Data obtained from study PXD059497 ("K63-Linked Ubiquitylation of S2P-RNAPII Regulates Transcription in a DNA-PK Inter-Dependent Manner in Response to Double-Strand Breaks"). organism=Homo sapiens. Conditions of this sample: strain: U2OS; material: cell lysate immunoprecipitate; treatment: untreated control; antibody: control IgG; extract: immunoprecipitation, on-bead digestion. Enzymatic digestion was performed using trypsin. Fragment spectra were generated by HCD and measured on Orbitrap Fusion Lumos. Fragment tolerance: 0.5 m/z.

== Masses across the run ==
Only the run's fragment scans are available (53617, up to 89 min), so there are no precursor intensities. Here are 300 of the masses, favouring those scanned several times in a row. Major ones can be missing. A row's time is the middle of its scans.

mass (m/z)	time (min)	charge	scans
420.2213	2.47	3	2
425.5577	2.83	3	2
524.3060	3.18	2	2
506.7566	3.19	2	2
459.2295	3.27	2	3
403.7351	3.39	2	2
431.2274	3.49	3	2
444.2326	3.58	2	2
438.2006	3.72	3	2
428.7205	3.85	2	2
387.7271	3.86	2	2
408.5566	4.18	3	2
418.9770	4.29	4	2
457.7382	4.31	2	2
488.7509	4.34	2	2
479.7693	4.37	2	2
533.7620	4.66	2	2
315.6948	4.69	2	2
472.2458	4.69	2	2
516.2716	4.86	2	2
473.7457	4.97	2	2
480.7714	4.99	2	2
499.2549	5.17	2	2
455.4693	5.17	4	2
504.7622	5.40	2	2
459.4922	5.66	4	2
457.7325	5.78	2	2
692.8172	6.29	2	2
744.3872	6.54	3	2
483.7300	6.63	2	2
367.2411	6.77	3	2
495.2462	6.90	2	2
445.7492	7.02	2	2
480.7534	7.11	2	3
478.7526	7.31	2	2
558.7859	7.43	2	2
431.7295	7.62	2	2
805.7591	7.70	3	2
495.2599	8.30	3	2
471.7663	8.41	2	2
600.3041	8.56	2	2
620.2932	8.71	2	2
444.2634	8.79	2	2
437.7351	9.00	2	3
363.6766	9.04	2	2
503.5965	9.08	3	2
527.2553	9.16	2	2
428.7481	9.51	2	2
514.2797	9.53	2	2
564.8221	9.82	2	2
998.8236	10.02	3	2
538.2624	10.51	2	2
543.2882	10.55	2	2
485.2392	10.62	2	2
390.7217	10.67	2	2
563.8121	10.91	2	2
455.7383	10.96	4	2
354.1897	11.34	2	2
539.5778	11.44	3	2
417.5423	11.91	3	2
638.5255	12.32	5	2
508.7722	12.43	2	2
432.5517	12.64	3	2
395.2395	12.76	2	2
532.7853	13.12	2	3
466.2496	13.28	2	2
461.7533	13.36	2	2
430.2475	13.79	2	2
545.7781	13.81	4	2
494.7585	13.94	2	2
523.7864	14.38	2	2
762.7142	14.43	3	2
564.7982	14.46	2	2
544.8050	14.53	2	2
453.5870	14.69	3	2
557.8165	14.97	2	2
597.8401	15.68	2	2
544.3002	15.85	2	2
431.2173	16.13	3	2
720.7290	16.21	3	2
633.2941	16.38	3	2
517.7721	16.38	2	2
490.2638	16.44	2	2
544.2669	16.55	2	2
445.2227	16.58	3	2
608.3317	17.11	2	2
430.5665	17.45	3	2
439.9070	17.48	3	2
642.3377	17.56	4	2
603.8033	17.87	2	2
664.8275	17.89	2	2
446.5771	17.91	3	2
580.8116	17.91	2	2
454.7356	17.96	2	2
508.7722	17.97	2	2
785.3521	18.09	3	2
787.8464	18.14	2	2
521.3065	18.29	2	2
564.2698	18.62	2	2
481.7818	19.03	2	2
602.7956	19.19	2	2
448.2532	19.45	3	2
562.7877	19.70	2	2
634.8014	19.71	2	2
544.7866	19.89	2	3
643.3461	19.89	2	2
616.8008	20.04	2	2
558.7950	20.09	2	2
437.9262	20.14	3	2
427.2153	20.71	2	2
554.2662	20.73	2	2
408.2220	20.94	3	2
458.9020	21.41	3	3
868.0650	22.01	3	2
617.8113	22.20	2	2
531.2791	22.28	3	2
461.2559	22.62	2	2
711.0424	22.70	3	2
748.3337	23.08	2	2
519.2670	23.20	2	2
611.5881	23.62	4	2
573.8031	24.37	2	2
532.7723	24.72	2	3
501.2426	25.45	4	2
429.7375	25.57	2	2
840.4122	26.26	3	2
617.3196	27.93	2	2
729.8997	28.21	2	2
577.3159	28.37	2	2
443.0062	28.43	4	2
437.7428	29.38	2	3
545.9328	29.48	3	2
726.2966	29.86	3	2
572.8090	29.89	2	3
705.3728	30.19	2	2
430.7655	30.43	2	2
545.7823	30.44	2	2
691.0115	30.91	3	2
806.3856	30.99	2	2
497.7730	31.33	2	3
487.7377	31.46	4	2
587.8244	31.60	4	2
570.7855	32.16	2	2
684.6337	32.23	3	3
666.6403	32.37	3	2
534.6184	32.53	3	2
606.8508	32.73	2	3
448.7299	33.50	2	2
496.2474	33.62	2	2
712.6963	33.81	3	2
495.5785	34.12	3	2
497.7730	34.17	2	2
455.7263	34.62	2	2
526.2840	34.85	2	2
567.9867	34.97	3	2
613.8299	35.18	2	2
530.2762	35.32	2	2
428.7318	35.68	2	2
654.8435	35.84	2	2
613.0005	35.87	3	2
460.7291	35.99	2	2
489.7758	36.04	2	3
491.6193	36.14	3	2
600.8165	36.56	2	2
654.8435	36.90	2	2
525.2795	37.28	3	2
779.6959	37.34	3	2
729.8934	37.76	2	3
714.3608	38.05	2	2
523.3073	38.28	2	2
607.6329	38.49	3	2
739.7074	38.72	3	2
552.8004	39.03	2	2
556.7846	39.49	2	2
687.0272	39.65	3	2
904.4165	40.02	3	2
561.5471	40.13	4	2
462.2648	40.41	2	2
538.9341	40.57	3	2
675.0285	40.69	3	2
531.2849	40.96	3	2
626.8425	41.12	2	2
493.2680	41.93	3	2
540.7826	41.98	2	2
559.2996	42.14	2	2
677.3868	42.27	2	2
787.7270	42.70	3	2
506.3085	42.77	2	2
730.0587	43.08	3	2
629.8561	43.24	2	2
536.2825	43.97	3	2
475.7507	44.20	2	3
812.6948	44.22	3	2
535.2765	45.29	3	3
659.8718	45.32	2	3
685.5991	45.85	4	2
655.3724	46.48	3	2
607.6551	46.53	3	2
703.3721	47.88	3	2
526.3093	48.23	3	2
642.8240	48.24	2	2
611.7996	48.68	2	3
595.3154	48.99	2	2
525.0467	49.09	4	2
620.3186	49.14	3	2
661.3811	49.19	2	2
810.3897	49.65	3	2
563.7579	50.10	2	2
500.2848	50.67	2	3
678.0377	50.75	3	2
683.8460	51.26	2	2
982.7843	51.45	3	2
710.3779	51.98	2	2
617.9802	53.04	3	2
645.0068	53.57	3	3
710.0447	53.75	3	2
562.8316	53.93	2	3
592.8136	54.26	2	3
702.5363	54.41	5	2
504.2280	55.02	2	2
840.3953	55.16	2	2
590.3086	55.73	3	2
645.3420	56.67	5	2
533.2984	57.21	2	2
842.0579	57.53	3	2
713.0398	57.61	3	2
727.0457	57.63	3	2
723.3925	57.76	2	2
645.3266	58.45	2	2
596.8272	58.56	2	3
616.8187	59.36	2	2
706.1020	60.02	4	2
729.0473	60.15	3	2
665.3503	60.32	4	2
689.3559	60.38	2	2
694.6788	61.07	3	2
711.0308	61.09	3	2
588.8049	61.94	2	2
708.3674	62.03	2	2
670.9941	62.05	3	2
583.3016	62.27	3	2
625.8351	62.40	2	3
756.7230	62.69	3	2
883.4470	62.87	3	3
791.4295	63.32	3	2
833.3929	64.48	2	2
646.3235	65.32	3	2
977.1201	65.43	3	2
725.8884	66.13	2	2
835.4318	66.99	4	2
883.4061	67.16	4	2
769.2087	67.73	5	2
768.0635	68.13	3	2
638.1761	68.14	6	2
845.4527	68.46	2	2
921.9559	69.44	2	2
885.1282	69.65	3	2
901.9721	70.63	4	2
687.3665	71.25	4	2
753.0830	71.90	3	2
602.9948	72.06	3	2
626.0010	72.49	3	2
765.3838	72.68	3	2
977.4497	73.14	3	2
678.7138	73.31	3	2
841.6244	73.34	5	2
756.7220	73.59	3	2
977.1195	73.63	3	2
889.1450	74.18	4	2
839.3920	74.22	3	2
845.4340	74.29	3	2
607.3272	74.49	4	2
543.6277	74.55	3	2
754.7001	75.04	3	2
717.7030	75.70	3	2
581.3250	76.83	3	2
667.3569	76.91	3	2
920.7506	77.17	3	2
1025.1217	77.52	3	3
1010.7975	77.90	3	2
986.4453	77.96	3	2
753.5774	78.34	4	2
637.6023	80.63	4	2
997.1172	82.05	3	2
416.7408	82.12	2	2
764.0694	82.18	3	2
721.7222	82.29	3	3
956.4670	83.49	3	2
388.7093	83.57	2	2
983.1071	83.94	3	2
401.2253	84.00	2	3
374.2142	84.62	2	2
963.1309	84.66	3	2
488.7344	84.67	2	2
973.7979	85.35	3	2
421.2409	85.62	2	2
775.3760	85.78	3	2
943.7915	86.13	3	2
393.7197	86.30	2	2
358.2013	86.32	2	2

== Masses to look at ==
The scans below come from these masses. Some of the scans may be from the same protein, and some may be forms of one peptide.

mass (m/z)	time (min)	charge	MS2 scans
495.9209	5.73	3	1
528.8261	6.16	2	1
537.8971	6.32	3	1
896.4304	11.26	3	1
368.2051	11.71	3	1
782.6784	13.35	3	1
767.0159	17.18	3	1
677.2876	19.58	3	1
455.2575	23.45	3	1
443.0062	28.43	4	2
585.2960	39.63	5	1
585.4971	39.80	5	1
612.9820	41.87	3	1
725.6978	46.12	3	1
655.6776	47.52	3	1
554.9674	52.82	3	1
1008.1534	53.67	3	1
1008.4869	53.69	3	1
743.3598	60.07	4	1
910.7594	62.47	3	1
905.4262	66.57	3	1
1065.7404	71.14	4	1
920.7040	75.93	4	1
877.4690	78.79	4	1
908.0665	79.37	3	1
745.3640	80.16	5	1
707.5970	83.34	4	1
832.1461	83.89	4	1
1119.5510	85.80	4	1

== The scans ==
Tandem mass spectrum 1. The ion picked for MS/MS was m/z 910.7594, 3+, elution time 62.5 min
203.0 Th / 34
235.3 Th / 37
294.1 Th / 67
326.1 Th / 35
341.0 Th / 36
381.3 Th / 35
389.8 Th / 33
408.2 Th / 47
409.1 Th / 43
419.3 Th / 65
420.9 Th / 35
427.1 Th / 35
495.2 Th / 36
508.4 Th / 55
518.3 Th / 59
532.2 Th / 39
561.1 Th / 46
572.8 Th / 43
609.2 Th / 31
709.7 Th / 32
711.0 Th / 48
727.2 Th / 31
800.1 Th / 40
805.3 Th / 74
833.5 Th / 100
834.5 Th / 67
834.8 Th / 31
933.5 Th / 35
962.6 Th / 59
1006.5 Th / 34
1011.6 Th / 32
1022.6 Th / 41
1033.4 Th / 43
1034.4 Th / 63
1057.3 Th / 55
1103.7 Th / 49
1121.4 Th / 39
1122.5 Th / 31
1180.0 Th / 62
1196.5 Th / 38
Proposed peptide: VPLAHPEDM(ox)DPSDNYAEPIDTIFK (highly likely)
Source protein: Rho GTPase-activating protein 5 (ARHGAP5, Q13017)
Peaks accounted for: 294.1 (y2) | 381.3 (b4) | 508.4 (y4) | 518.3 (b5) | 711.0 (b13^2+) | 805.3 (y14^2+) | 833.5 (y7) | 834.5 (y7 isotope) | 962.6 (y8) | 1006.5 (b9) | 1033.4 (y9) | 1121.4 (b10) | 1122.5 (b10 isotope) | 1196.5 (y10)

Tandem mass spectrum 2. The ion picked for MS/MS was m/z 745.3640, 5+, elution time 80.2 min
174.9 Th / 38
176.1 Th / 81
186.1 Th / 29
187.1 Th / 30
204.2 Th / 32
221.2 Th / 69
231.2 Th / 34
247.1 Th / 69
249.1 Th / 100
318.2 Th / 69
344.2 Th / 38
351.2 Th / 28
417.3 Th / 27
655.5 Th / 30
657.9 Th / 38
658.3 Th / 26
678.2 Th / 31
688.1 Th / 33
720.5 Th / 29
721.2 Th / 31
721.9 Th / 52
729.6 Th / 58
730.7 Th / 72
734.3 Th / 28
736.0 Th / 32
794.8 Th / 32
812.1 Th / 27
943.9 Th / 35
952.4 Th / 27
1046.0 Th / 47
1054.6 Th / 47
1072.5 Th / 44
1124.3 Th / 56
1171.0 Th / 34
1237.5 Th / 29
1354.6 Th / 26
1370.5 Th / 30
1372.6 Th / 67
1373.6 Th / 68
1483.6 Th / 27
Proposed peptide: FTLDC(cam)THPVEDGIMDAANFEQFLQERIKVNGK (highly likely)
Source protein: Large ribosomal subunit protein eL22 (RPL22, P35268)
Peaks accounted for: 186.1 (y2-18) | 204.2 (y2) | 221.2 (a2) | 231.2 (b2-18) | 249.1 (b2) | 318.2 (y3) | 344.2 (b3-18) | 417.3 (y4) | 658.3 (y6 or b11^2+) | 720.5 (b6-18) | 730.7 (y12^2+) | 734.3 (b13-18^2+) | 943.9 (y8) | 952.4 (y16-18^2+ or y16-17^2+) | 1354.6 (b12-18) | 1372.6 (b12) | 1373.6 (b12 isotope)

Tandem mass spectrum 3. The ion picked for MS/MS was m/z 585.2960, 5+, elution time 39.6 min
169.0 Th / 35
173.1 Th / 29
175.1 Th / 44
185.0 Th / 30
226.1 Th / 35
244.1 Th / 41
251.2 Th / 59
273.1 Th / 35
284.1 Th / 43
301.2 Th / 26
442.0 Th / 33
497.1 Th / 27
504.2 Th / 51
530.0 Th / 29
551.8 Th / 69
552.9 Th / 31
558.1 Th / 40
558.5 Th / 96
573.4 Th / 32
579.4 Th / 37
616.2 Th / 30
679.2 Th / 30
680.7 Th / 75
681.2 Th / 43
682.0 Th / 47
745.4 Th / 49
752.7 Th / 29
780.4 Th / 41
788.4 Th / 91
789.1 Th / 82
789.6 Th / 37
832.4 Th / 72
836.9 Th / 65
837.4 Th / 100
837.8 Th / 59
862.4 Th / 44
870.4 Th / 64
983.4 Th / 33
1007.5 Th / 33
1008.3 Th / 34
Proposed peptide: KDPAFLHYYDPSKEENRPVGGFSLR (almost certain)
Source protein: Pleckstrin-2 (PLEK2, Q9NYT0)
Peaks accounted for: 175.1 (y1) | 244.1 (b2) | 497.1 (y13^3+) | 558.5 (y15^3+) | 579.4 (y5) | 680.7 (y12^2+) | 745.4 (y13^2+) | 788.4 (y14^2+) | 832.4 (y8) | 836.9 (y15^2+)

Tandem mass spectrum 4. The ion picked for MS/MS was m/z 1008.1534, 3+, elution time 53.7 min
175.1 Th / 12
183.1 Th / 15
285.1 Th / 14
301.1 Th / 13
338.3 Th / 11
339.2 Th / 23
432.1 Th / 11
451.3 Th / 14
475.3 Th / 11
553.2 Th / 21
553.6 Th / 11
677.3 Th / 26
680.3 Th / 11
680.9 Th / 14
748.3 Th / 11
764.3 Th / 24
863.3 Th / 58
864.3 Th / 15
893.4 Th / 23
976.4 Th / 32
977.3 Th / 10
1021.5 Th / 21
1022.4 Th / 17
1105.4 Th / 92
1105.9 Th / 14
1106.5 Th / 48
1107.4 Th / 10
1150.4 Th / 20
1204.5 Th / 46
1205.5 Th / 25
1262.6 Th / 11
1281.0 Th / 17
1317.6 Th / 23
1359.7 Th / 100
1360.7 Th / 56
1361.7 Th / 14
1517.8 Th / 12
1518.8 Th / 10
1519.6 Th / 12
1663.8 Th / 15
Proposed peptide: RQTSC(cam)DDIEVLSTGTPLQQESPELYR (almost certain)
Source protein: Junctophilin-3 (JPH3, Q8WXH2)
Peaks accounted for: 175.1 (y1) | 285.1 (b2) | 338.3 (y2) | 339.2 (y5^2+) | 432.1 (b7^2+) | 451.3 (y3) | 553.2 (b9^2+) | 677.3 (y5) | 680.3 (y11^2+) | 748.3 (b6) | 764.3 (y6) | 863.3 (b7) | 864.3 (b7 isotope) | 893.4 (y7) | 976.4 (b8) | 977.3 (b8 isotope) | 1021.5 (y8) | 1022.4 (y8 isotope) | 1105.4 (b9) | 1204.5 (b10) | 1205.5 (b10 isotope) | 1262.6 (y10) | 1317.6 (b11) | 1359.7 (y11) | 1360.7 (y11 isotope) | 1517.8 (y13) | 1518.8 (y13 isotope) | 1663.8 (b15)

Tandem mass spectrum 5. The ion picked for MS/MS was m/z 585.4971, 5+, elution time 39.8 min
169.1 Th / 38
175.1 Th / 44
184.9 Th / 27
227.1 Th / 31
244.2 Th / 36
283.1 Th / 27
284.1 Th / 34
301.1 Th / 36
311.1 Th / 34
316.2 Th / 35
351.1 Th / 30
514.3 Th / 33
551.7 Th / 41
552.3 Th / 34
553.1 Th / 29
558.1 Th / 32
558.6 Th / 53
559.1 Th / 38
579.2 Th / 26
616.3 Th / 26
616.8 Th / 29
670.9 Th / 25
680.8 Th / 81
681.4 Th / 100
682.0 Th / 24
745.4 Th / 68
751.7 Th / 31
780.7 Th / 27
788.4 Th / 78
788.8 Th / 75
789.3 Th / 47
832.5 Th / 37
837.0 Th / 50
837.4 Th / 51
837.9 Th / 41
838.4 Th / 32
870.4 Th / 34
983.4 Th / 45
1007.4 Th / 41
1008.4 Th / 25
Proposed peptide: KDPAFLHYYDPSKEENRPVGGFSLR at M+1 (almost certain)
Source protein: Pleckstrin-2 (PLEK2, Q9NYT0)
Peaks accounted for: 175.1 (y1) | 244.2 (b2) | 579.2 (y5) | 616.3 (y11^2+) | 680.8 (y12^2+) | 745.4 (y13^2+) | 788.4 (y14^2+) | 832.5 (y8) | 837.0 (y15^2+)

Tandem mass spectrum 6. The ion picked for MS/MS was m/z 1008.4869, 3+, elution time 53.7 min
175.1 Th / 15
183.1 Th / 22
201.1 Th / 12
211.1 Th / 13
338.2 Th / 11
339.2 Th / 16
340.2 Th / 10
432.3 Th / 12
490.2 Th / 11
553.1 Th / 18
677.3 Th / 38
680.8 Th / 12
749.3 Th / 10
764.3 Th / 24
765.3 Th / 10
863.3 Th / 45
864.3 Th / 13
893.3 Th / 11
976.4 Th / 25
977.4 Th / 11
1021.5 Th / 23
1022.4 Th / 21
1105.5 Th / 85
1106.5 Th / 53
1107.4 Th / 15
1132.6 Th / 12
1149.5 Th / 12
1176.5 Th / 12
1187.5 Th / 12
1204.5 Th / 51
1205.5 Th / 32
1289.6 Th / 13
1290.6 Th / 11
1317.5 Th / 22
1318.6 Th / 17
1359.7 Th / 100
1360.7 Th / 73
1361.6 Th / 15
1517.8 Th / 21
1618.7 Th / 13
Proposed peptide: RQTSC(cam)DDIEVLSTGTPLQQESPELYR at M+1 (almost certain)
Source protein: Junctophilin-3 (JPH3, Q8WXH2)
Peaks accounted for: 175.1 (y1) | 338.2 (y2) | 339.2 (y5^2+) | 432.3 (b7^2+) | 553.1 (b9^2+) | 677.3 (y5) | 680.8 (y11^2+) | 764.3 (y6) | 765.3 (y6 isotope) | 863.3 (b7) | 864.3 (b7 isotope) | 893.3 (y7) | 976.4 (b8) | 977.4 (b8 isotope) | 1021.5 (y8) | 1105.5 (b9) | 1106.5 (b9 isotope) | 1132.6 (y9-17) | 1149.5 (y9) | 1176.5 (a10) | 1187.5 (b10-17) | 1204.5 (b10) | 1205.5 (b10 isotope) | 1289.6 (a11) | 1317.5 (b11) | 1318.6 (b11 isotope) | 1359.7 (y11) | 1360.7 (y11 isotope) | 1517.8 (y13) | 1618.7 (y14)

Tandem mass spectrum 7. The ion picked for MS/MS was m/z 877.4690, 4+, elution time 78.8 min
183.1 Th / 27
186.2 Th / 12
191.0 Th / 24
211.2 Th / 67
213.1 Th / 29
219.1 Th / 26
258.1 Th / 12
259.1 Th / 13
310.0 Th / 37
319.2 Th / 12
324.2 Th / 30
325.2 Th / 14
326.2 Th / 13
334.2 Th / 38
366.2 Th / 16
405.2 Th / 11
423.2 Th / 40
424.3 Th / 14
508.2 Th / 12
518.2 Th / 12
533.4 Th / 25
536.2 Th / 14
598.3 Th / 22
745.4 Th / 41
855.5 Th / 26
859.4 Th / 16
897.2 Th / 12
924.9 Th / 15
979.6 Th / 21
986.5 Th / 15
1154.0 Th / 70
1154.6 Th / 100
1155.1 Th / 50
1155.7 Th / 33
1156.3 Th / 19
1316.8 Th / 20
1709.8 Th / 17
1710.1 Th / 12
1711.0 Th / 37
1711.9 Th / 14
Proposed peptide: AFFADLPDPLIPYSLHPELLEAAKIPDKTER (highly likely)
Source protein: Rho GTPase-activating protein 5 (ARHGAP5, Q13017)
Peaks accounted for: 219.1 (b2) | 366.2 (b3) | 405.2 (y3) | 533.4 (y4) | 745.4 (y6) | 855.5 (y15^2+) | 859.4 (b8-18) | 986.5 (y8) | 1154.6 (y20^2+)

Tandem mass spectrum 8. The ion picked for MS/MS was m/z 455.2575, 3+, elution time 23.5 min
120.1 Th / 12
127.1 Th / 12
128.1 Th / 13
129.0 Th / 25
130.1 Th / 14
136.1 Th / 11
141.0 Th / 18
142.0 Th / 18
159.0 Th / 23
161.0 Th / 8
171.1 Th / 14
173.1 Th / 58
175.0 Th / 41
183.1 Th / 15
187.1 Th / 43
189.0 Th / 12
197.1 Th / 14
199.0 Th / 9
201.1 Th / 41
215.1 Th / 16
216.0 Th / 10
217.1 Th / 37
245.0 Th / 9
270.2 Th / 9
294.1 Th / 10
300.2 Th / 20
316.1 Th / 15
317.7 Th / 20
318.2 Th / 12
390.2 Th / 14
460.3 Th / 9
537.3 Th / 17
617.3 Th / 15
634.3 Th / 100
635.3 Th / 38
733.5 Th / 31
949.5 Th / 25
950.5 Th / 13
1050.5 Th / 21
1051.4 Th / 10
Proposed peptide: ITVTSEVPFSKR (almost certain)
Source protein: Large ribosomal subunit protein eL22 (RPL22, P35268)
Peaks accounted for: 120.1 (imm. F) | 175.0 (y1) | 187.1 (a2) | 197.1 (b2-18) | 215.1 (b2) | 316.1 (b6^2+) | 317.7 (y5^2+) | 390.2 (y3) | 537.3 (y4) | 634.3 (y5) | 635.3 (y5 isotope) | 733.5 (y6) | 949.5 (y8) | 950.5 (y8 isotope) | 1050.5 (y9) | 1051.4 (y9 isotope)

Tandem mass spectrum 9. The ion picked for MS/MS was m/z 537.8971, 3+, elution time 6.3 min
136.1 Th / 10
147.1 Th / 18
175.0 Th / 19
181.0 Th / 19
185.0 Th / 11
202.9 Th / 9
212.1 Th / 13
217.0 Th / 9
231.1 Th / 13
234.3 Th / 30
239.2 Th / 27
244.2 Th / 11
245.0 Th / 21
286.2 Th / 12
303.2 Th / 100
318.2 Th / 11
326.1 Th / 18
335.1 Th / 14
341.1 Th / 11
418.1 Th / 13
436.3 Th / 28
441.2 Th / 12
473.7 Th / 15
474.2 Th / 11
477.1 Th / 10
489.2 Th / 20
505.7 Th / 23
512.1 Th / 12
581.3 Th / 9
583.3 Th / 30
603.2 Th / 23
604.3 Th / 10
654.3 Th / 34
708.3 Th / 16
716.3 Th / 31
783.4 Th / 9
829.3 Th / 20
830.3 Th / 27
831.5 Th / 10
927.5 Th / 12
Proposed peptide: THSDASDDEAFTTSK (almost certain)
Source protein: Rho GTPase-activating protein 5 (ARHGAP5, Q13017)
Peaks accounted for: 147.1 (y1) | 234.3 (y2) | 239.2 (b2) | 318.2 (y3-17) | 326.1 (b3) | 335.1 (y3) | 436.3 (y4) | 441.2 (b4) | 512.1 (b5) | 581.3 (b6-18) | 583.3 (y5) | 654.3 (y6) | 783.4 (y7) | 829.3 (b8)

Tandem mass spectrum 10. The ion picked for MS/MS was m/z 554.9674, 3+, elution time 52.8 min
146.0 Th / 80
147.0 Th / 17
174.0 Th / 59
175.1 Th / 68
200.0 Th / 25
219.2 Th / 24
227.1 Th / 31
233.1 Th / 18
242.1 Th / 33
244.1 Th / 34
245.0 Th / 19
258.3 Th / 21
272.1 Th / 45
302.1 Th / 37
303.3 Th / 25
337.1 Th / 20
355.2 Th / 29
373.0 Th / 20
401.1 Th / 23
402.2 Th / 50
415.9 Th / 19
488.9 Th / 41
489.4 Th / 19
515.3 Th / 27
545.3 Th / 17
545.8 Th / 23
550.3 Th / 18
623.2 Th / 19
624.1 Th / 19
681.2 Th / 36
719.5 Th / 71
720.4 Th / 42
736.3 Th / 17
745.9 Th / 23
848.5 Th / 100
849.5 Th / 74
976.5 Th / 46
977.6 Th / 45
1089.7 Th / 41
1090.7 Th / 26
Proposed peptide: (ac)-MEDGVLKEGFLVKR (almost certain)
Source protein: Pleckstrin-2 (PLEK2, Q9NYT0)
Peaks accounted for: 146.0 (a1) | 174.0 (b1) | 175.1 (y1) | 258.3 (y4^2+) | 402.2 (y3) | 415.9 (y7-18^2+ or y11^3+) | 488.9 (y8^2+) | 515.3 (y4) | 545.8 (y9^2+) | 623.2 (y11^2+ or b11-17^2+) | 681.2 (y12^2+ or b12^2+) | 719.5 (y6) | 720.4 (y6 isotope) | 745.9 (y13^2+) | 848.5 (y7) | 976.5 (y8) | 1089.7 (y9) | 1090.7 (y9 isotope)

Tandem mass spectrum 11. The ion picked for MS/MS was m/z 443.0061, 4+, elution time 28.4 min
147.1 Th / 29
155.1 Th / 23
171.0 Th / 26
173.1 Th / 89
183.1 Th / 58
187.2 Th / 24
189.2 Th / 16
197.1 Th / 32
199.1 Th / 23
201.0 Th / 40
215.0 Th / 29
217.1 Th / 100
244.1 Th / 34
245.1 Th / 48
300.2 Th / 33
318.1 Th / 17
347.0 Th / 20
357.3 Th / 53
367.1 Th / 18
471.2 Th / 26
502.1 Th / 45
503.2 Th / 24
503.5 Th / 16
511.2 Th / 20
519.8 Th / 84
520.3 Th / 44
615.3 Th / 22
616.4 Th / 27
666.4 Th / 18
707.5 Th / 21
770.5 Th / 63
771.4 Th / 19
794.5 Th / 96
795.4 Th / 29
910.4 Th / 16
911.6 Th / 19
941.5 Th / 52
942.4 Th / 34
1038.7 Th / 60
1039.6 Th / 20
Proposed peptide: ITVTSEVPFSKRYLK at M+1 (almost certain)
Source protein: Large ribosomal subunit protein eL22 (RPL22, P35268)
Peaks accounted for: 147.1 (y1) | 187.2 (a2) | 197.1 (b2-18) | 215.0 (b2) | 347.0 (y8^3+) | 471.2 (y7^2+) | 502.1 (b5) | 519.8 (y8^2+) | 707.5 (y5) | 794.5 (y6) | 795.4 (y6 isotope) | 941.5 (y7) | 942.4 (y7 isotope) | 1038.7 (y8) | 1039.6 (y8 isotope)

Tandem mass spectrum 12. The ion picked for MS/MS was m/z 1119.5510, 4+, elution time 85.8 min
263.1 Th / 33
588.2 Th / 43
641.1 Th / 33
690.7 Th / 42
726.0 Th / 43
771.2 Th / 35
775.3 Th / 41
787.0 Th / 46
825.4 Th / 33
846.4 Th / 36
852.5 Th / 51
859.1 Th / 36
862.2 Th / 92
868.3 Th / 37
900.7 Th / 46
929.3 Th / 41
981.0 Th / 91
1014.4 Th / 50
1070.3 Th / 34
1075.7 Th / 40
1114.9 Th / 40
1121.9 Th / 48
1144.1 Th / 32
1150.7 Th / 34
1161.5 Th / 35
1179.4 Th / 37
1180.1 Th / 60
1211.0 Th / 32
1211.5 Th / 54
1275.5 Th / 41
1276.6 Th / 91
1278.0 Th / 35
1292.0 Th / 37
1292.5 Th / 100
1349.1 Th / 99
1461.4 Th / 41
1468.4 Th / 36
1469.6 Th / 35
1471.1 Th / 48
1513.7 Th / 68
Proposed peptide: RPELEEIFHQ(deam)YSGEDRVLSAPELLEFLEDQGEEGATLAR at M+1 (about even); or RPELEEIFHQYSGEDRVLSAPELLEFLEDQGEEGATLAR at M+2 (about even)
Deamidation and a 13C precursor both add about 1 Da.
Source protein: 1-phosphatidylinositol 4,5-bisphosphate phosphodiesterase delta-3 (PLCD3, Q8N3E9), if the peptide is right
Peaks accounted for (top candidate): 588.2 (y6) | 787.0 (b20^3+) | 846.4 (y8) | 859.1 (b14^2+) | 862.2 (b22^3+) | 1014.4 (b8) | 1114.9 (parent-18^4+) | 1144.1 (b19^2+) | 1180.1 (b20^2+) | 1275.5 (y12) | 1292.5 (b22^2+) | 1349.1 (b23^2+)

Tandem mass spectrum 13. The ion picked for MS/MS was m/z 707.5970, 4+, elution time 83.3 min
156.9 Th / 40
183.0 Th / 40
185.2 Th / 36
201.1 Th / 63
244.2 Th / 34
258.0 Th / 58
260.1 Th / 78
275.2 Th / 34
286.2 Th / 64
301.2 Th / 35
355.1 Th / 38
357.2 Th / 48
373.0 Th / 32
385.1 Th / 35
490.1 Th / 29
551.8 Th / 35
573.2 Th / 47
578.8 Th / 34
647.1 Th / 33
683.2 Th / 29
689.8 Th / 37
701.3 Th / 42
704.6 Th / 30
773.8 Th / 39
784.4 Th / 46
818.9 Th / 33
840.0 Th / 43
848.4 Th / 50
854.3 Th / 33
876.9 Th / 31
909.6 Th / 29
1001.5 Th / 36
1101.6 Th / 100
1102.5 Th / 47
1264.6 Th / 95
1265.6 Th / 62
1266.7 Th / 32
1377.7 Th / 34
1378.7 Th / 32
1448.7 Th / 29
Proposed peptide: SGDLAEQFLDDSTALYTFAESYKKK (almost certain)
Source protein: Pleckstrin-2 (PLEK2, Q9NYT0)
Peaks accounted for: 260.1 (b3) | 275.2 (y2) | 355.1 (b4-18) | 573.2 (b6) | 683.2 (b7-18) | 701.3 (b7) | 818.9 (y14^2+) | 848.4 (b8) | 876.9 (y15^2+) | 1101.6 (y9) | 1102.5 (y9 isotope) | 1264.6 (y10) | 1265.6 (y10 isotope) | 1377.7 (y11) | 1378.7 (y11 isotope) | 1448.7 (y12)

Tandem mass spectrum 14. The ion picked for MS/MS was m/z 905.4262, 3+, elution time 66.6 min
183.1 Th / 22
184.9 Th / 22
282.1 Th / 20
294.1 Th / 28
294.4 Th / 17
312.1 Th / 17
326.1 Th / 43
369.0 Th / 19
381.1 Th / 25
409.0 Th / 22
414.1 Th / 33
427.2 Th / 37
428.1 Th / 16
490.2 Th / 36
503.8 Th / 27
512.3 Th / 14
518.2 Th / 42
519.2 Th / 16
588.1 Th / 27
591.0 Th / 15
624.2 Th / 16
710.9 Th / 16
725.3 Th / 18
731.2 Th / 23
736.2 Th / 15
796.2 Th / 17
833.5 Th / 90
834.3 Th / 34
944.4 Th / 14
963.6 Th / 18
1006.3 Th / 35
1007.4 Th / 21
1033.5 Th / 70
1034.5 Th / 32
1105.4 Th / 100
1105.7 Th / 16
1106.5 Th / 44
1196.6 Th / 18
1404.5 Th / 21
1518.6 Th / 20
Against scan 1, this peptide measures about 16.00 Da lighter. The peaks in common include scan 1's b4, b5, y2, y7, y9 and y10. Moved by the same mass: scan 1's b10 to 1105.4.
Proposed peptide: VPLAHPEDMDPSDNYAEPIDTIFK (highly likely)
Source protein: Rho GTPase-activating protein 5 (ARHGAP5, Q13017)
Peaks accounted for: 282.1 (a3) | 294.1 (y2) | 312.1 (y5^2+) | 381.1 (b4) | 490.2 (y4-18 or a5) | 518.2 (b5) | 519.2 (b5 isotope) | 736.2 (y6) | 833.5 (y7) | 834.3 (y7 isotope) | 944.4 (y8-18) | 1033.5 (y9) | 1034.5 (y9 isotope) | 1105.4 (b10) | 1196.6 (y10) | 1404.5 (b13) | 1518.6 (b14)

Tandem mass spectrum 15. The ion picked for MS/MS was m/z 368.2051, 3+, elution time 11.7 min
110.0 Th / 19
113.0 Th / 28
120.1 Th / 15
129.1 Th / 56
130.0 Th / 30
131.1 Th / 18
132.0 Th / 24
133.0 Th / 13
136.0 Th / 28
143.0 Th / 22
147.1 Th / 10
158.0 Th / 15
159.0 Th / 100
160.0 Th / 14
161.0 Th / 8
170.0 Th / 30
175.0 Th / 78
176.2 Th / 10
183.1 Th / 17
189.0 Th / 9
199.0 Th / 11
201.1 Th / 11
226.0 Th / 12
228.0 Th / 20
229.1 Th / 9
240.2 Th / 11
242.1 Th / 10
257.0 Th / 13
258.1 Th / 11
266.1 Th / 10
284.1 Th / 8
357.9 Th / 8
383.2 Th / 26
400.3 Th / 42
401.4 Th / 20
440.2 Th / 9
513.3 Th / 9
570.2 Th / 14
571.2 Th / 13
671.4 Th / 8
Proposed peptide: GTWSTGLPKR (almost certain)
Source protein: Polyglutamine-binding protein 1 (PQBP1, O60828)
Peaks accounted for: 158.0 (y1-17) | 175.0 (y1) | 383.2 (y3-17) | 400.3 (y3) | 513.3 (y4) | 570.2 (y5) | 671.4 (y6)

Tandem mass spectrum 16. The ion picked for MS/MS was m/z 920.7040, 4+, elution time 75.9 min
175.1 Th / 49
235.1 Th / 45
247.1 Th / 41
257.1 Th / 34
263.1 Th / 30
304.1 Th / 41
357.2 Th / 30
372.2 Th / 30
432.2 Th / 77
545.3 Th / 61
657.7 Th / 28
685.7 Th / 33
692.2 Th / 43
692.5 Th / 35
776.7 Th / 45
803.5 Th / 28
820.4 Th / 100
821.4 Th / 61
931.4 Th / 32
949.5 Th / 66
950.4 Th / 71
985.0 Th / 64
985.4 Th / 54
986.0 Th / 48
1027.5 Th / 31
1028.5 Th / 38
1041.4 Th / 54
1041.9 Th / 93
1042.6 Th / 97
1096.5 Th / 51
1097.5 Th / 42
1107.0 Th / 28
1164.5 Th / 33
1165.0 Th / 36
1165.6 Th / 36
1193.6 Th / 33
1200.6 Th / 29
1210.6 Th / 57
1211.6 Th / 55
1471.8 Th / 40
Proposed peptide: KQVLKFTLDC(cam)THPVEDGIMDAANFEQFLQER (almost certain)
Source protein: Large ribosomal subunit protein eL22 (RPL22, P35268)
Peaks accounted for: 175.1 (y1) | 235.1 (b4^2+) | 257.1 (b2) | 304.1 (y2) | 432.2 (y3) | 545.3 (y4) | 692.5 (y5) | 803.5 (y6-17) | 820.4 (y6) | 821.4 (y6 isotope) | 949.5 (y7) | 985.0 (b17^2+) | 1028.5 (y26^3+) | 1041.9 (b18^2+) | 1096.5 (y8) | 1097.5 (y8 isotope) | 1107.0 (b19^2+) | 1165.0 (b20^2+) | 1200.6 (b21^2+) | 1210.6 (y9) | 1211.6 (y9 isotope) | 1471.8 (b12)

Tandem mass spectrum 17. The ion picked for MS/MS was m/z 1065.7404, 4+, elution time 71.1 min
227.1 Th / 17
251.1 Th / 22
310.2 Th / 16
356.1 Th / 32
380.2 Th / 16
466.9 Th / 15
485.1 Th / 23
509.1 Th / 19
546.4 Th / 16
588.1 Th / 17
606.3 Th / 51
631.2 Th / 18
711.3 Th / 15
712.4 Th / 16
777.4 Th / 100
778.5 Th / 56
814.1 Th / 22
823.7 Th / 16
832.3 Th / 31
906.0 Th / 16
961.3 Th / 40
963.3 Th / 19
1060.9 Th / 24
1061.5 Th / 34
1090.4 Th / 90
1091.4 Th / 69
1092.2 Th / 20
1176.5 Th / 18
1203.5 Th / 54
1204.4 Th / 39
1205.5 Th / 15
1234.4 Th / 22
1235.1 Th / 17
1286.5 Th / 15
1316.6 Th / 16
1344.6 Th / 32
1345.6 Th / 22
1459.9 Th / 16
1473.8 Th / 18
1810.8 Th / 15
Proposed peptide: HLEPEPEEEIIAEDYDDDPVDYEATRLEGLPPSWYK (highly likely)
Source protein: Polyglutamine-binding protein 1 (PQBP1, O60828)
Peaks accounted for: 251.1 (b2) | 310.2 (y2) | 380.2 (b3) | 588.1 (b5-18) | 606.3 (b5) | 777.4 (y6) | 778.5 (y6 isotope) | 832.3 (b7) | 961.3 (b8) | 1060.9 (y18^2+) | 1090.4 (b9) | 1091.4 (b9 isotope) | 1176.5 (y20^2+) | 1203.5 (b10) | 1204.4 (b10 isotope) | 1316.6 (b11)

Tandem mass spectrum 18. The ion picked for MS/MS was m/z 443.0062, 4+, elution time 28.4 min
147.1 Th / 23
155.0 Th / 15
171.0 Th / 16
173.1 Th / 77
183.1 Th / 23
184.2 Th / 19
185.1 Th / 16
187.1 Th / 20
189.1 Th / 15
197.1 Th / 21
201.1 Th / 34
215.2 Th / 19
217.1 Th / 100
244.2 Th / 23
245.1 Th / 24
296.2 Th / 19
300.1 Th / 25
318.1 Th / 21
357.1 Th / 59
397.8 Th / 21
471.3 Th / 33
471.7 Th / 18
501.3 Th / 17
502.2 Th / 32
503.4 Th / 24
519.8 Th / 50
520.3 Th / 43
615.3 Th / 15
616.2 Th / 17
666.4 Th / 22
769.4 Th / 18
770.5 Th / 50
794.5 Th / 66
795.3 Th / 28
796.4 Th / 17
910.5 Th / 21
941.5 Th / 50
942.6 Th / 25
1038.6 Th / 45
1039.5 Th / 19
Proposed peptide: ITVTSEVPFSKRYLK at M+1 (almost certain)
Source protein: Large ribosomal subunit protein eL22 (RPL22, P35268)
Peaks accounted for: 147.1 (y1) | 187.1 (a2) | 197.1 (b2-18) | 215.2 (b2) | 296.2 (b3-18) | 397.8 (y6^2+) | 471.3 (y7^2+) | 502.2 (b5) | 519.8 (y8^2+) | 794.5 (y6) | 941.5 (y7) | 942.6 (y7 isotope) | 1038.6 (y8) | 1039.5 (y8 isotope)

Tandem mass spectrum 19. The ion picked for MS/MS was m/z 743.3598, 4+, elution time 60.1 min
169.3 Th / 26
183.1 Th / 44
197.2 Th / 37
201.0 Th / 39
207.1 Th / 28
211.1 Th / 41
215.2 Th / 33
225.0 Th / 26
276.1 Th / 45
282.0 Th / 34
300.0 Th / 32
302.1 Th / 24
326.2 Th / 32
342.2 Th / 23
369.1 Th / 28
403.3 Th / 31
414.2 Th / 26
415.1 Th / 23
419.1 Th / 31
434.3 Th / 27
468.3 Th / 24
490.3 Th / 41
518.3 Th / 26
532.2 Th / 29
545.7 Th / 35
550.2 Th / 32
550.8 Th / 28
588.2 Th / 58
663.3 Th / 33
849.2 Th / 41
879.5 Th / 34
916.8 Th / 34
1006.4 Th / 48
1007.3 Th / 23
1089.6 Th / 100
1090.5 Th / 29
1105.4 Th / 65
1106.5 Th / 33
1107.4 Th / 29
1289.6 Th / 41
Compared with scan 14, this peptide measures about 256.15 Da heavier. Recurring here: scan 14's b5 and b10. Moved by the same mass: that scan's y2 to 550.2 (y4 here), y7 to 1089.6 (y9 here), y9 to 1289.6 (y11 here).
Proposed peptide: VPLAHPEDMDPSDNYAEPIDTIFKQK (highly likely)
Source protein: Rho GTPase-activating protein 5 (ARHGAP5, Q13017)
Peaks accounted for: 197.2 (b2) | 282.0 (a3) | 403.3 (y3) | 518.3 (b5) | 550.2 (y4) | 663.3 (y5) | 879.5 (y7) | 1089.6 (y9) | 1090.5 (y9 isotope) | 1105.4 (b10) | 1106.5 (b10 isotope) | 1289.6 (y11)

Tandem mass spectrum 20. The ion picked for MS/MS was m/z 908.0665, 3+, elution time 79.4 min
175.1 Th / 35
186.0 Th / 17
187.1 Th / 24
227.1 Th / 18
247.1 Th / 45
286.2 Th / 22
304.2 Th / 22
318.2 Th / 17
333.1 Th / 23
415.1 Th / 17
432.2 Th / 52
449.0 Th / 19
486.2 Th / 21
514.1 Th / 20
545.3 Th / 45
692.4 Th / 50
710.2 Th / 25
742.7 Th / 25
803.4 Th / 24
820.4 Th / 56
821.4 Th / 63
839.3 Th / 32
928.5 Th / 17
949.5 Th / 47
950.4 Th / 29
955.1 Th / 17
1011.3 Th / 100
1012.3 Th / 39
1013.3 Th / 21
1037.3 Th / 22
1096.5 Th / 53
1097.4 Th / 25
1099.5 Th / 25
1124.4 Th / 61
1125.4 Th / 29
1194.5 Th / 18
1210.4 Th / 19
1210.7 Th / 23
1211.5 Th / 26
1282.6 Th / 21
Against scan 16, this peptide measures about 957.61 Da lighter. The peaks in common include scan 16's y1, y2, y3, y4, y5, y6, y7 and y8. Shifted by that mass: scan 16's b12 to 514.1 (b4 here).
Proposed peptide: DC(cam)THPVEDGIMDAANFEQFLQER (almost certain)
Source protein: Large ribosomal subunit protein eL22 (RPL22, P35268)
Peaks accounted for: 175.1 (y1) | 286.2 (y2-18) | 304.2 (y2) | 415.1 (y3-17) | 432.2 (y3) | 486.2 (a4) | 514.1 (b4) | 545.3 (y4) | 692.4 (y5) | 710.2 (b6) | 803.4 (y6-17) | 820.4 (y6) | 821.4 (b7-18) | 839.3 (b7) | 949.5 (y7) | 950.4 (y7 isotope) | 1011.3 (b9) | 1012.3 (b9 isotope) | 1096.5 (y8) | 1097.4 (y8 isotope) | 1124.4 (b10) | 1125.4 (b10 isotope) | 1210.4 (b21^2+ or y9)

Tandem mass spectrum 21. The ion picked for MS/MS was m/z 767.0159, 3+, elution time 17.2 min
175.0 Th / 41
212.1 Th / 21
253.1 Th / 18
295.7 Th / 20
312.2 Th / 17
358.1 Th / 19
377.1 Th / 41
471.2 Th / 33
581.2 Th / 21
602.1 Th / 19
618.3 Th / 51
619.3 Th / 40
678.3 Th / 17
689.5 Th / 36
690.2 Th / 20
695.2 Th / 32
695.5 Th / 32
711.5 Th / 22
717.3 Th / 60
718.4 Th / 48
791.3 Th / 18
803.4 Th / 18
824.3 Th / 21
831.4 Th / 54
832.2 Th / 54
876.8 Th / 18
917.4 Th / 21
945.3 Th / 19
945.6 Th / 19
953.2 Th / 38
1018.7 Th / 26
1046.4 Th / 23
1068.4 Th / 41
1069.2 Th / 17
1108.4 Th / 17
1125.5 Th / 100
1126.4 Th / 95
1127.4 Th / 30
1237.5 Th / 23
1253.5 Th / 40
Proposed peptide: IRNSFVNNTQGDEENGFSDR (almost certain)
Source protein: Rho GTPase-activating protein 5 (ARHGAP5, Q13017)
Peaks accounted for: 175.0 (y1) | 253.1 (b2-17) | 377.1 (y3) | 471.2 (b4) | 581.2 (y5) | 618.3 (b5) | 695.2 (y6) | 717.3 (b6) | 824.3 (y7) | 831.4 (b7) | 917.4 (a8) | 945.3 (b8) | 953.2 (y8) | 1046.4 (b9) | 1068.4 (y9) | 1069.2 (y9 isotope) | 1108.4 (y10-17) | 1125.5 (y10) | 1253.5 (y11)

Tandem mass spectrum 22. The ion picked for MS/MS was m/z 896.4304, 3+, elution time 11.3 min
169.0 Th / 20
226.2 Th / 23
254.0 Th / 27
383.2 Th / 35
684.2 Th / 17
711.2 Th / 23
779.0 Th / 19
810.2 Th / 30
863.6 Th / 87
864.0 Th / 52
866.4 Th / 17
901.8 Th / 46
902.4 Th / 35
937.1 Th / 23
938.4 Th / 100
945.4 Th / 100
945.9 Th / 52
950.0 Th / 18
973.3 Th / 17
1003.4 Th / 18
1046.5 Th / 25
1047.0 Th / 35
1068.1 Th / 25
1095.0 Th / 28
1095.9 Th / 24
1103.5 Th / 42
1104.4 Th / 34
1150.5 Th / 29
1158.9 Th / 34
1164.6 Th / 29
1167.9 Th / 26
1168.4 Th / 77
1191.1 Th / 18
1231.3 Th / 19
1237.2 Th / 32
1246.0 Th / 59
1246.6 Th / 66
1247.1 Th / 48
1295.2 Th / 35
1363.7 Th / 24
Proposed peptide: VPGVENSDSPAQREAPDGQGPGPQAAR (highly likely)
Source protein: Isoform 3 of Protein phosphatase 1 regulatory subunit 12C (PPP1R12C, Q9BZL4-3) (or a close relative)
Peaks accounted for: 169.0 (a2) | 226.2 (a3) | 254.0 (b3) | 779.0 (y23^3+) | 863.6 (y26^3+) | 866.4 (b17-18^2+) | 901.8 (y18^2+) | 938.4 (y10) | 945.4 (y19^2+) | 1003.4 (y20^2+) | 1047.0 (y21^2+) | 1095.0 (y22-17^2+ or y22-18^2+) | 1103.5 (y22^2+) | 1150.5 (y12) | 1164.6 (b12-17) | 1168.4 (y23^2+) | 1246.0 (y25^2+)

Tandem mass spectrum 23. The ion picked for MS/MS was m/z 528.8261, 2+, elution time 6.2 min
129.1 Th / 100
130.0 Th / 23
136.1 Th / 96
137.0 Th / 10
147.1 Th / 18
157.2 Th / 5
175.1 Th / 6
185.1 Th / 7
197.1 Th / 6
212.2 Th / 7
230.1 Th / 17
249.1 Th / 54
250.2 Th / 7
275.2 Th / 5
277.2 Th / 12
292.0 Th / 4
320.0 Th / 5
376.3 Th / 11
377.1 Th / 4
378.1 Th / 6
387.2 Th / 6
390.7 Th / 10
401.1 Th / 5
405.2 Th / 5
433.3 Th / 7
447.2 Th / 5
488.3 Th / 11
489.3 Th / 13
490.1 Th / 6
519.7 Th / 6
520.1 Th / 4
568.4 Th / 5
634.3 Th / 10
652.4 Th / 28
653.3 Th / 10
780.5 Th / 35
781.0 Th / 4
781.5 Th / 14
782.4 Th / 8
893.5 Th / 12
Proposed peptide: YLKYLTKK (almost certain)
Source protein: Large ribosomal subunit protein eL22 (RPL22, P35268) (or a close relative)
Peaks accounted for: 129.1 (y1-18) | 147.1 (y1) | 249.1 (a2) | 275.2 (y2) | 277.2 (b2) | 376.3 (y3) | 387.2 (b3-18) | 390.7 (y6^2+) | 405.2 (b3) | 489.3 (y4) | 519.7 (parent-18^2+) | 568.4 (b4) | 634.3 (y5-18) | 652.4 (y5) | 653.3 (y5 isotope) | 780.5 (y6) | 893.5 (y7)

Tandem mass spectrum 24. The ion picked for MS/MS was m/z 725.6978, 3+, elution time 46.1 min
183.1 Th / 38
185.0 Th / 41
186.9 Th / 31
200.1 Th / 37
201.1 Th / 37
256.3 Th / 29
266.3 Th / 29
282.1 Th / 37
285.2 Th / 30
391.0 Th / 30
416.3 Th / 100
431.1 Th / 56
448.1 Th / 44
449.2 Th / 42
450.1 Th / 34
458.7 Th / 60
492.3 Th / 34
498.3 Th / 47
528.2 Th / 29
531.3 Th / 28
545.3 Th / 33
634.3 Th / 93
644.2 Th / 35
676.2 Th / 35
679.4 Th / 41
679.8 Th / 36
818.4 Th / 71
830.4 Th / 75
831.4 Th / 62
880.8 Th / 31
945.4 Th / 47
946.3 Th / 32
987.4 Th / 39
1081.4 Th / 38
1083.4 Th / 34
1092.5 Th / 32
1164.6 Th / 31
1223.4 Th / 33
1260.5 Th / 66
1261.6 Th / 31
Proposed peptide: APSGHLAPSPPAFDGELDLQR (almost certain)
Source protein: Zinc finger protein 219 (ZNF219, Q9P2Y4)
Peaks accounted for: 256.3 (b3) | 266.3 (y4^2+) | 282.1 (b6^2+) | 416.3 (y3) | 531.3 (y4) | 634.3 (b7) | 644.2 (y5) | 679.4 (y12^2+) | 818.4 (b9) | 830.4 (y7) | 880.8 (b18^2+) | 945.4 (y8) | 946.3 (y8 isotope) | 1083.4 (b12) | 1092.5 (y9) | 1260.5 (y11) | 1261.6 (y11 isotope)

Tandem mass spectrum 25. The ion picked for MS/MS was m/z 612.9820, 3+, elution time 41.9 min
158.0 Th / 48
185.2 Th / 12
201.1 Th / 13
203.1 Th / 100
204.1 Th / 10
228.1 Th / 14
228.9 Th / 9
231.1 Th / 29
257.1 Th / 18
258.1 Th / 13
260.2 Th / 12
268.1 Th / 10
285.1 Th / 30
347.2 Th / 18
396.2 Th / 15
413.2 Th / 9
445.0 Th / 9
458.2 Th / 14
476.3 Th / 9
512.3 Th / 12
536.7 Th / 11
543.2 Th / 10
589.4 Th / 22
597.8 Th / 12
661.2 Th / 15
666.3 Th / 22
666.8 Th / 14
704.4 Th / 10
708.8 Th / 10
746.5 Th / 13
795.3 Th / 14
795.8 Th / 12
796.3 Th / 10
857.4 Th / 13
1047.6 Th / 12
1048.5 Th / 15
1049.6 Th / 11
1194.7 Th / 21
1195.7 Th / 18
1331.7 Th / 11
Proposed peptide: MVQFHFTNKDLESLK (almost certain)
Source protein: Mediator of RNA polymerase II transcription subunit 25 (MED25, Q71SY5)
Peaks accounted for: 203.1 (a2) | 231.1 (b2) | 260.2 (y2) | 347.2 (y3) | 396.2 (b6^2+) | 458.2 (y4-18) | 476.3 (y4) | 589.4 (y5) | 597.8 (y10^2+) | 666.3 (y11^2+) | 704.4 (y6) | 1047.6 (y9) | 1194.7 (y10) | 1195.7 (y10 isotope) | 1331.7 (y11)

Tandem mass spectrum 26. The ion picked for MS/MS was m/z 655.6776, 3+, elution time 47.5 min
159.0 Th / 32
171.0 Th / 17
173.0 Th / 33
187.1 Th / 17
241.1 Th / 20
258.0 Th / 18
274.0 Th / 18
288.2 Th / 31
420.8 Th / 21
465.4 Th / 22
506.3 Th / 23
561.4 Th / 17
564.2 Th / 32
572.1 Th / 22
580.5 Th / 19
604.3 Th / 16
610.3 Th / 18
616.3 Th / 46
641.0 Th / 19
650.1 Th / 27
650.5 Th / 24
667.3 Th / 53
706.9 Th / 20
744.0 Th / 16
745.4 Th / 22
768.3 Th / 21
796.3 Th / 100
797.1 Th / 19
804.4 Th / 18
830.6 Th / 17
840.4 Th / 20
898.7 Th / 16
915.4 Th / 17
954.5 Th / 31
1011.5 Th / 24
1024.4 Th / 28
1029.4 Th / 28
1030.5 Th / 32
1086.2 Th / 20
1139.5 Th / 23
Proposed peptide: DWLRVVANSKESYELR (highly likely)
Source protein: Large ribosomal subunit protein eL22 (RPL22, P35268)
Peaks accounted for: 159.0 (imm. W) | 274.0 (a2) | 288.2 (y2) | 420.8 (b7^2+) | 506.3 (y8^2+) | 641.0 (b11-18^2+) | 667.3 (y5) | 796.3 (y6) | 797.1 (y6 isotope) | 830.6 (b14-18^2+) | 840.4 (b7) | 954.5 (b8) | 1011.5 (y8)

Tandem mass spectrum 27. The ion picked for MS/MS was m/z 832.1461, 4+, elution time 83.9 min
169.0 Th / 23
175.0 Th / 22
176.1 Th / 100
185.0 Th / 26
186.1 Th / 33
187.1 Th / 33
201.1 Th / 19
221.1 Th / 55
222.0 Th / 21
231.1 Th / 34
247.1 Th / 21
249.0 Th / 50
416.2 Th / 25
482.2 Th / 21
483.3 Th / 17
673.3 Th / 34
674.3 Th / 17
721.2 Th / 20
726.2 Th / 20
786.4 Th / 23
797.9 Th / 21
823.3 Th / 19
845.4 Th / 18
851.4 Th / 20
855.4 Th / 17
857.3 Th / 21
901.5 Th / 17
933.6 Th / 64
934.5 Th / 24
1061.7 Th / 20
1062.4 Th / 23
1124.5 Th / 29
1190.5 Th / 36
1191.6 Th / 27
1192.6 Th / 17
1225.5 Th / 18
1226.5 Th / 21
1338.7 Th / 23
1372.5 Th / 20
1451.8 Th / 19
Proposed peptide: FTLDC(cam)THPVEDGIMDAANFEQFLQERIK at M+1 (highly likely)
Source protein: Large ribosomal subunit protein eL22 (RPL22, P35268)
Peaks accounted for: 221.1 (a2) | 231.1 (b2-18) | 249.0 (b2) | 416.2 (y3) | 673.3 (y5) | 674.3 (y5 isotope) | 721.2 (b6-17) | 786.4 (y6) | 855.4 (y14^2+) | 857.3 (b7-18 or b15-18^2+) | 933.6 (y7) | 934.5 (y7 isotope) | 1061.7 (y8) | 1190.5 (y9) | 1191.6 (y9 isotope) | 1225.5 (y21^2+) | 1372.5 (b12) | 1451.8 (y11)

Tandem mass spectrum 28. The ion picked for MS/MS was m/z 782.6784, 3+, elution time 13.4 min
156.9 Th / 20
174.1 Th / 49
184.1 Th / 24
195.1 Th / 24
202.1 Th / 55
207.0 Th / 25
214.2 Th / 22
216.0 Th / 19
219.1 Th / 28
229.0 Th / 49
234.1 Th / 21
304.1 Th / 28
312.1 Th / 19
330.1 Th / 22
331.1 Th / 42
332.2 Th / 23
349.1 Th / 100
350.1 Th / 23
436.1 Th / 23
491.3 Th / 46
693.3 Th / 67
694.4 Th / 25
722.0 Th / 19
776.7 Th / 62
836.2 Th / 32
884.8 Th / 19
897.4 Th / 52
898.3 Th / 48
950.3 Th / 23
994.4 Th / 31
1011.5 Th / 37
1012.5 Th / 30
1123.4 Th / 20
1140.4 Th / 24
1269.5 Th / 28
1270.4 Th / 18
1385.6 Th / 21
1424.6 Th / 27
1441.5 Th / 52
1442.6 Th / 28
Proposed peptide: NSFVNNTQGDEENGFSDRTSK (almost certain)
Source protein: Rho GTPase-activating protein 5 (ARHGAP5, Q13017)
Peaks accounted for: 174.1 (a2) | 184.1 (b2-18) | 202.1 (b2) | 216.0 (y2-18) | 234.1 (y2) | 304.1 (y5^2+) | 331.1 (b3-18) | 349.1 (b3) | 350.1 (b3 isotope) | 491.3 (y4) | 693.3 (y6) | 694.4 (y6 isotope) | 776.7 (parent-18^3+) | 836.2 (y15^2+) | 897.4 (y8) | 950.3 (y17^2+) | 994.4 (y9-17) | 1011.5 (y9) | 1012.5 (y9 isotope) | 1140.4 (y10) | 1269.5 (y11) | 1270.4 (y11 isotope) | 1424.6 (y13-17) | 1441.5 (y13) | 1442.6 (y13 isotope)

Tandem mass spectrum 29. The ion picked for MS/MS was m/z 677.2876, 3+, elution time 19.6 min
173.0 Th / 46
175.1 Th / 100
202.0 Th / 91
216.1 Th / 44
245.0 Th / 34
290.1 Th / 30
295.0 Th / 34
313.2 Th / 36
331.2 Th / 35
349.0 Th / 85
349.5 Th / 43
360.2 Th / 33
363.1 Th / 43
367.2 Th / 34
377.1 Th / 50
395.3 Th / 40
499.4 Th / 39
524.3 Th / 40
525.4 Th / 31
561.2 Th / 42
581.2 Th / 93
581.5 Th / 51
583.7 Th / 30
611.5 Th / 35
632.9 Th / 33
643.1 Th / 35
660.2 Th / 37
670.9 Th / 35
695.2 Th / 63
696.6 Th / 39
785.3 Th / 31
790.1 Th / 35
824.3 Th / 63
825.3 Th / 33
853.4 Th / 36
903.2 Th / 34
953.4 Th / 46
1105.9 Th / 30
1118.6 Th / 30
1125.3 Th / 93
Against scan 21, the neutral mass is about 269.18 Da lighter. Recurring here: that scan's y1, y3, y5, y6, y7, y8 and y10. Shifted by that mass: that scan's b4 to 202.0 (b2 here), b5 to 349.0 (b3 here).
Proposed peptide: NSFVNNTQGDEENGFSDR (almost certain)
Source protein: Rho GTPase-activating protein 5 (ARHGAP5, Q13017)
Peaks accounted for: 175.1 (y1) | 202.0 (b2) | 290.1 (y2) | 349.0 (b3) | 377.1 (y3) | 524.3 (y4) | 581.2 (y5) | 695.2 (y6) | 824.3 (y7) | 825.3 (y7 isotope) | 953.4 (y8) | 1125.3 (y10)

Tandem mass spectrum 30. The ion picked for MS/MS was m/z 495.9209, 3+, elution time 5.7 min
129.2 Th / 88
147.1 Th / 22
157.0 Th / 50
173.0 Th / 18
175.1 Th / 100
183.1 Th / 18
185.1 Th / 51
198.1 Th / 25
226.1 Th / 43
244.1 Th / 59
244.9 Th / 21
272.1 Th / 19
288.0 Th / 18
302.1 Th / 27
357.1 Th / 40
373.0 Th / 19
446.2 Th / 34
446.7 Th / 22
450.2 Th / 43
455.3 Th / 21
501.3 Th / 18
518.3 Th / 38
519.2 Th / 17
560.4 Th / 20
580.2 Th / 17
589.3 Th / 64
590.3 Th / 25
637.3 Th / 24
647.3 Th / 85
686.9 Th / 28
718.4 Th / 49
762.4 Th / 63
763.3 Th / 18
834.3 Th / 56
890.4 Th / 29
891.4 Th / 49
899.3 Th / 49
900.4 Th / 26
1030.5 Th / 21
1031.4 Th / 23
Proposed peptide: IVDKMHDSNTGIR (almost certain)
Source protein: Pleckstrin-2 (PLEK2, Q9NYT0)
Peaks accounted for: 157.0 (y1-18) | 173.0 (y3^2+) | 175.1 (y1) | 185.1 (a2) | 288.0 (y2) | 446.2 (y4) | 450.2 (y8^2+) | 560.4 (y5) | 580.2 (y10^2+) | 637.3 (y11^2+) | 647.3 (y6) | 686.9 (y12^2+) | 762.4 (y7) | 763.3 (y7 isotope) | 899.3 (y8) | 900.4 (y8 isotope) | 1030.5 (y9)

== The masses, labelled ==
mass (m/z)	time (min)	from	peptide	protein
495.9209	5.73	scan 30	IVDKMHDSNTGIR	PLEK2
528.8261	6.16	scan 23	YLKYLTKK	RPL22 (or a close relative)
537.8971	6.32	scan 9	THSDASDDEAFTTSK	ARHGAP5
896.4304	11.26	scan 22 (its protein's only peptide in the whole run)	VPGVENSDSPAQREAPDGQGPGPQAAR	PPP1R12C (or a close relative) (rests on one peptide)
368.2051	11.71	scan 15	GTWSTGLPKR	PQBP1
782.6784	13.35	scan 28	NSFVNNTQGDEENGFSDRTSK	ARHGAP5
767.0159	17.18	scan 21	IRNSFVNNTQGDEENGFSDR	ARHGAP5
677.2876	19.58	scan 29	NSFVNNTQGDEENGFSDR	ARHGAP5
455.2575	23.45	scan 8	ITVTSEVPFSKR	RPL22
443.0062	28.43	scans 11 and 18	ITVTSEVPFSKRYLK at M+1	RPL22
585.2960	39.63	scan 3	KDPAFLHYYDPSKEENRPVGGFSLR	PLEK2
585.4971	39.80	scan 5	KDPAFLHYYDPSKEENRPVGGFSLR at M+1	PLEK2
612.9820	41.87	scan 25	MVQFHFTNKDLESLK	MED25
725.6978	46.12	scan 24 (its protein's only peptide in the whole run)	APSGHLAPSPPAFDGELDLQR	ZNF219 (rests on one peptide)
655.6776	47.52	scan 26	DWLRVVANSKESYELR	RPL22
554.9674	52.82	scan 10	(ac)-MEDGVLKEGFLVKR	PLEK2
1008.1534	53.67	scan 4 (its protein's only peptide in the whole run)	RQTSC(cam)DDIEVLSTGTPLQQESPELYR	JPH3 (rests on one peptide)
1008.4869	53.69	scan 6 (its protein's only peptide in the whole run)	RQTSC(cam)DDIEVLSTGTPLQQESPELYR at M+1	JPH3 (rests on one peptide)
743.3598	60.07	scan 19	VPLAHPEDMDPSDNYAEPIDTIFKQK	ARHGAP5
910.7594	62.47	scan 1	VPLAHPEDM(ox)DPSDNYAEPIDTIFK	ARHGAP5
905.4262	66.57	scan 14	VPLAHPEDMDPSDNYAEPIDTIFK	ARHGAP5
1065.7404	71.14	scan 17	HLEPEPEEEIIAEDYDDDPVDYEATRLEGLPPSWYK	PQBP1
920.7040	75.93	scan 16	KQVLKFTLDC(cam)THPVEDGIMDAANFEQFLQER	RPL22
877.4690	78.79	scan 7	AFFADLPDPLIPYSLHPELLEAAKIPDKTER	ARHGAP5
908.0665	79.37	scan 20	DC(cam)THPVEDGIMDAANFEQFLQER	RPL22
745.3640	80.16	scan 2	FTLDC(cam)THPVEDGIMDAANFEQFLQERIKVNGK	RPL22
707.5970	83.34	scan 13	SGDLAEQFLDDSTALYTFAESYKKK	PLEK2
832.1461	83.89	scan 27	FTLDC(cam)THPVEDGIMDAANFEQFLQERIK at M+1	RPL22
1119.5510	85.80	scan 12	RPELEEIFHQ(deam)YSGEDRVLSAPELLEFLEDQGEEGATLAR at M+1 (only a guess)	PLCD3, if the peptide is right

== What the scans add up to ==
- Scans 1, 7, 9, 14, 19, 21, 28 and 29: 7 peptides of Rho GTPase-activating protein 5 (ARHGAP5, Q13017). These scans cover residues 1077-1102, 1121-1143, 1171-1185 and 1336-1366 of its 1502 residues.
- Scans 2, 8, 11, 16, 18, 20, 23, 26 and 27: 8 peptides of Large ribosomal subunit protein eL22 (RPL22, P35268). These scans cover residues 16-52, 70-89 and 98-113 of its 128 residues. 1 of the peptides could also come from a close relative.
- Scans 3, 5, 10, 13 and 30: 4 peptides of Pleckstrin-2 (PLEK2, Q9NYT0). These scans cover residues 1-14, 132-144, 206-230 and 273-297 of its 353 residues.
- Scans 15 and 17: 2 peptides of Polyglutamine-binding protein 1 (PQBP1, O60828). These scans cover residues 19-54 and 215-224 of its 265 residues.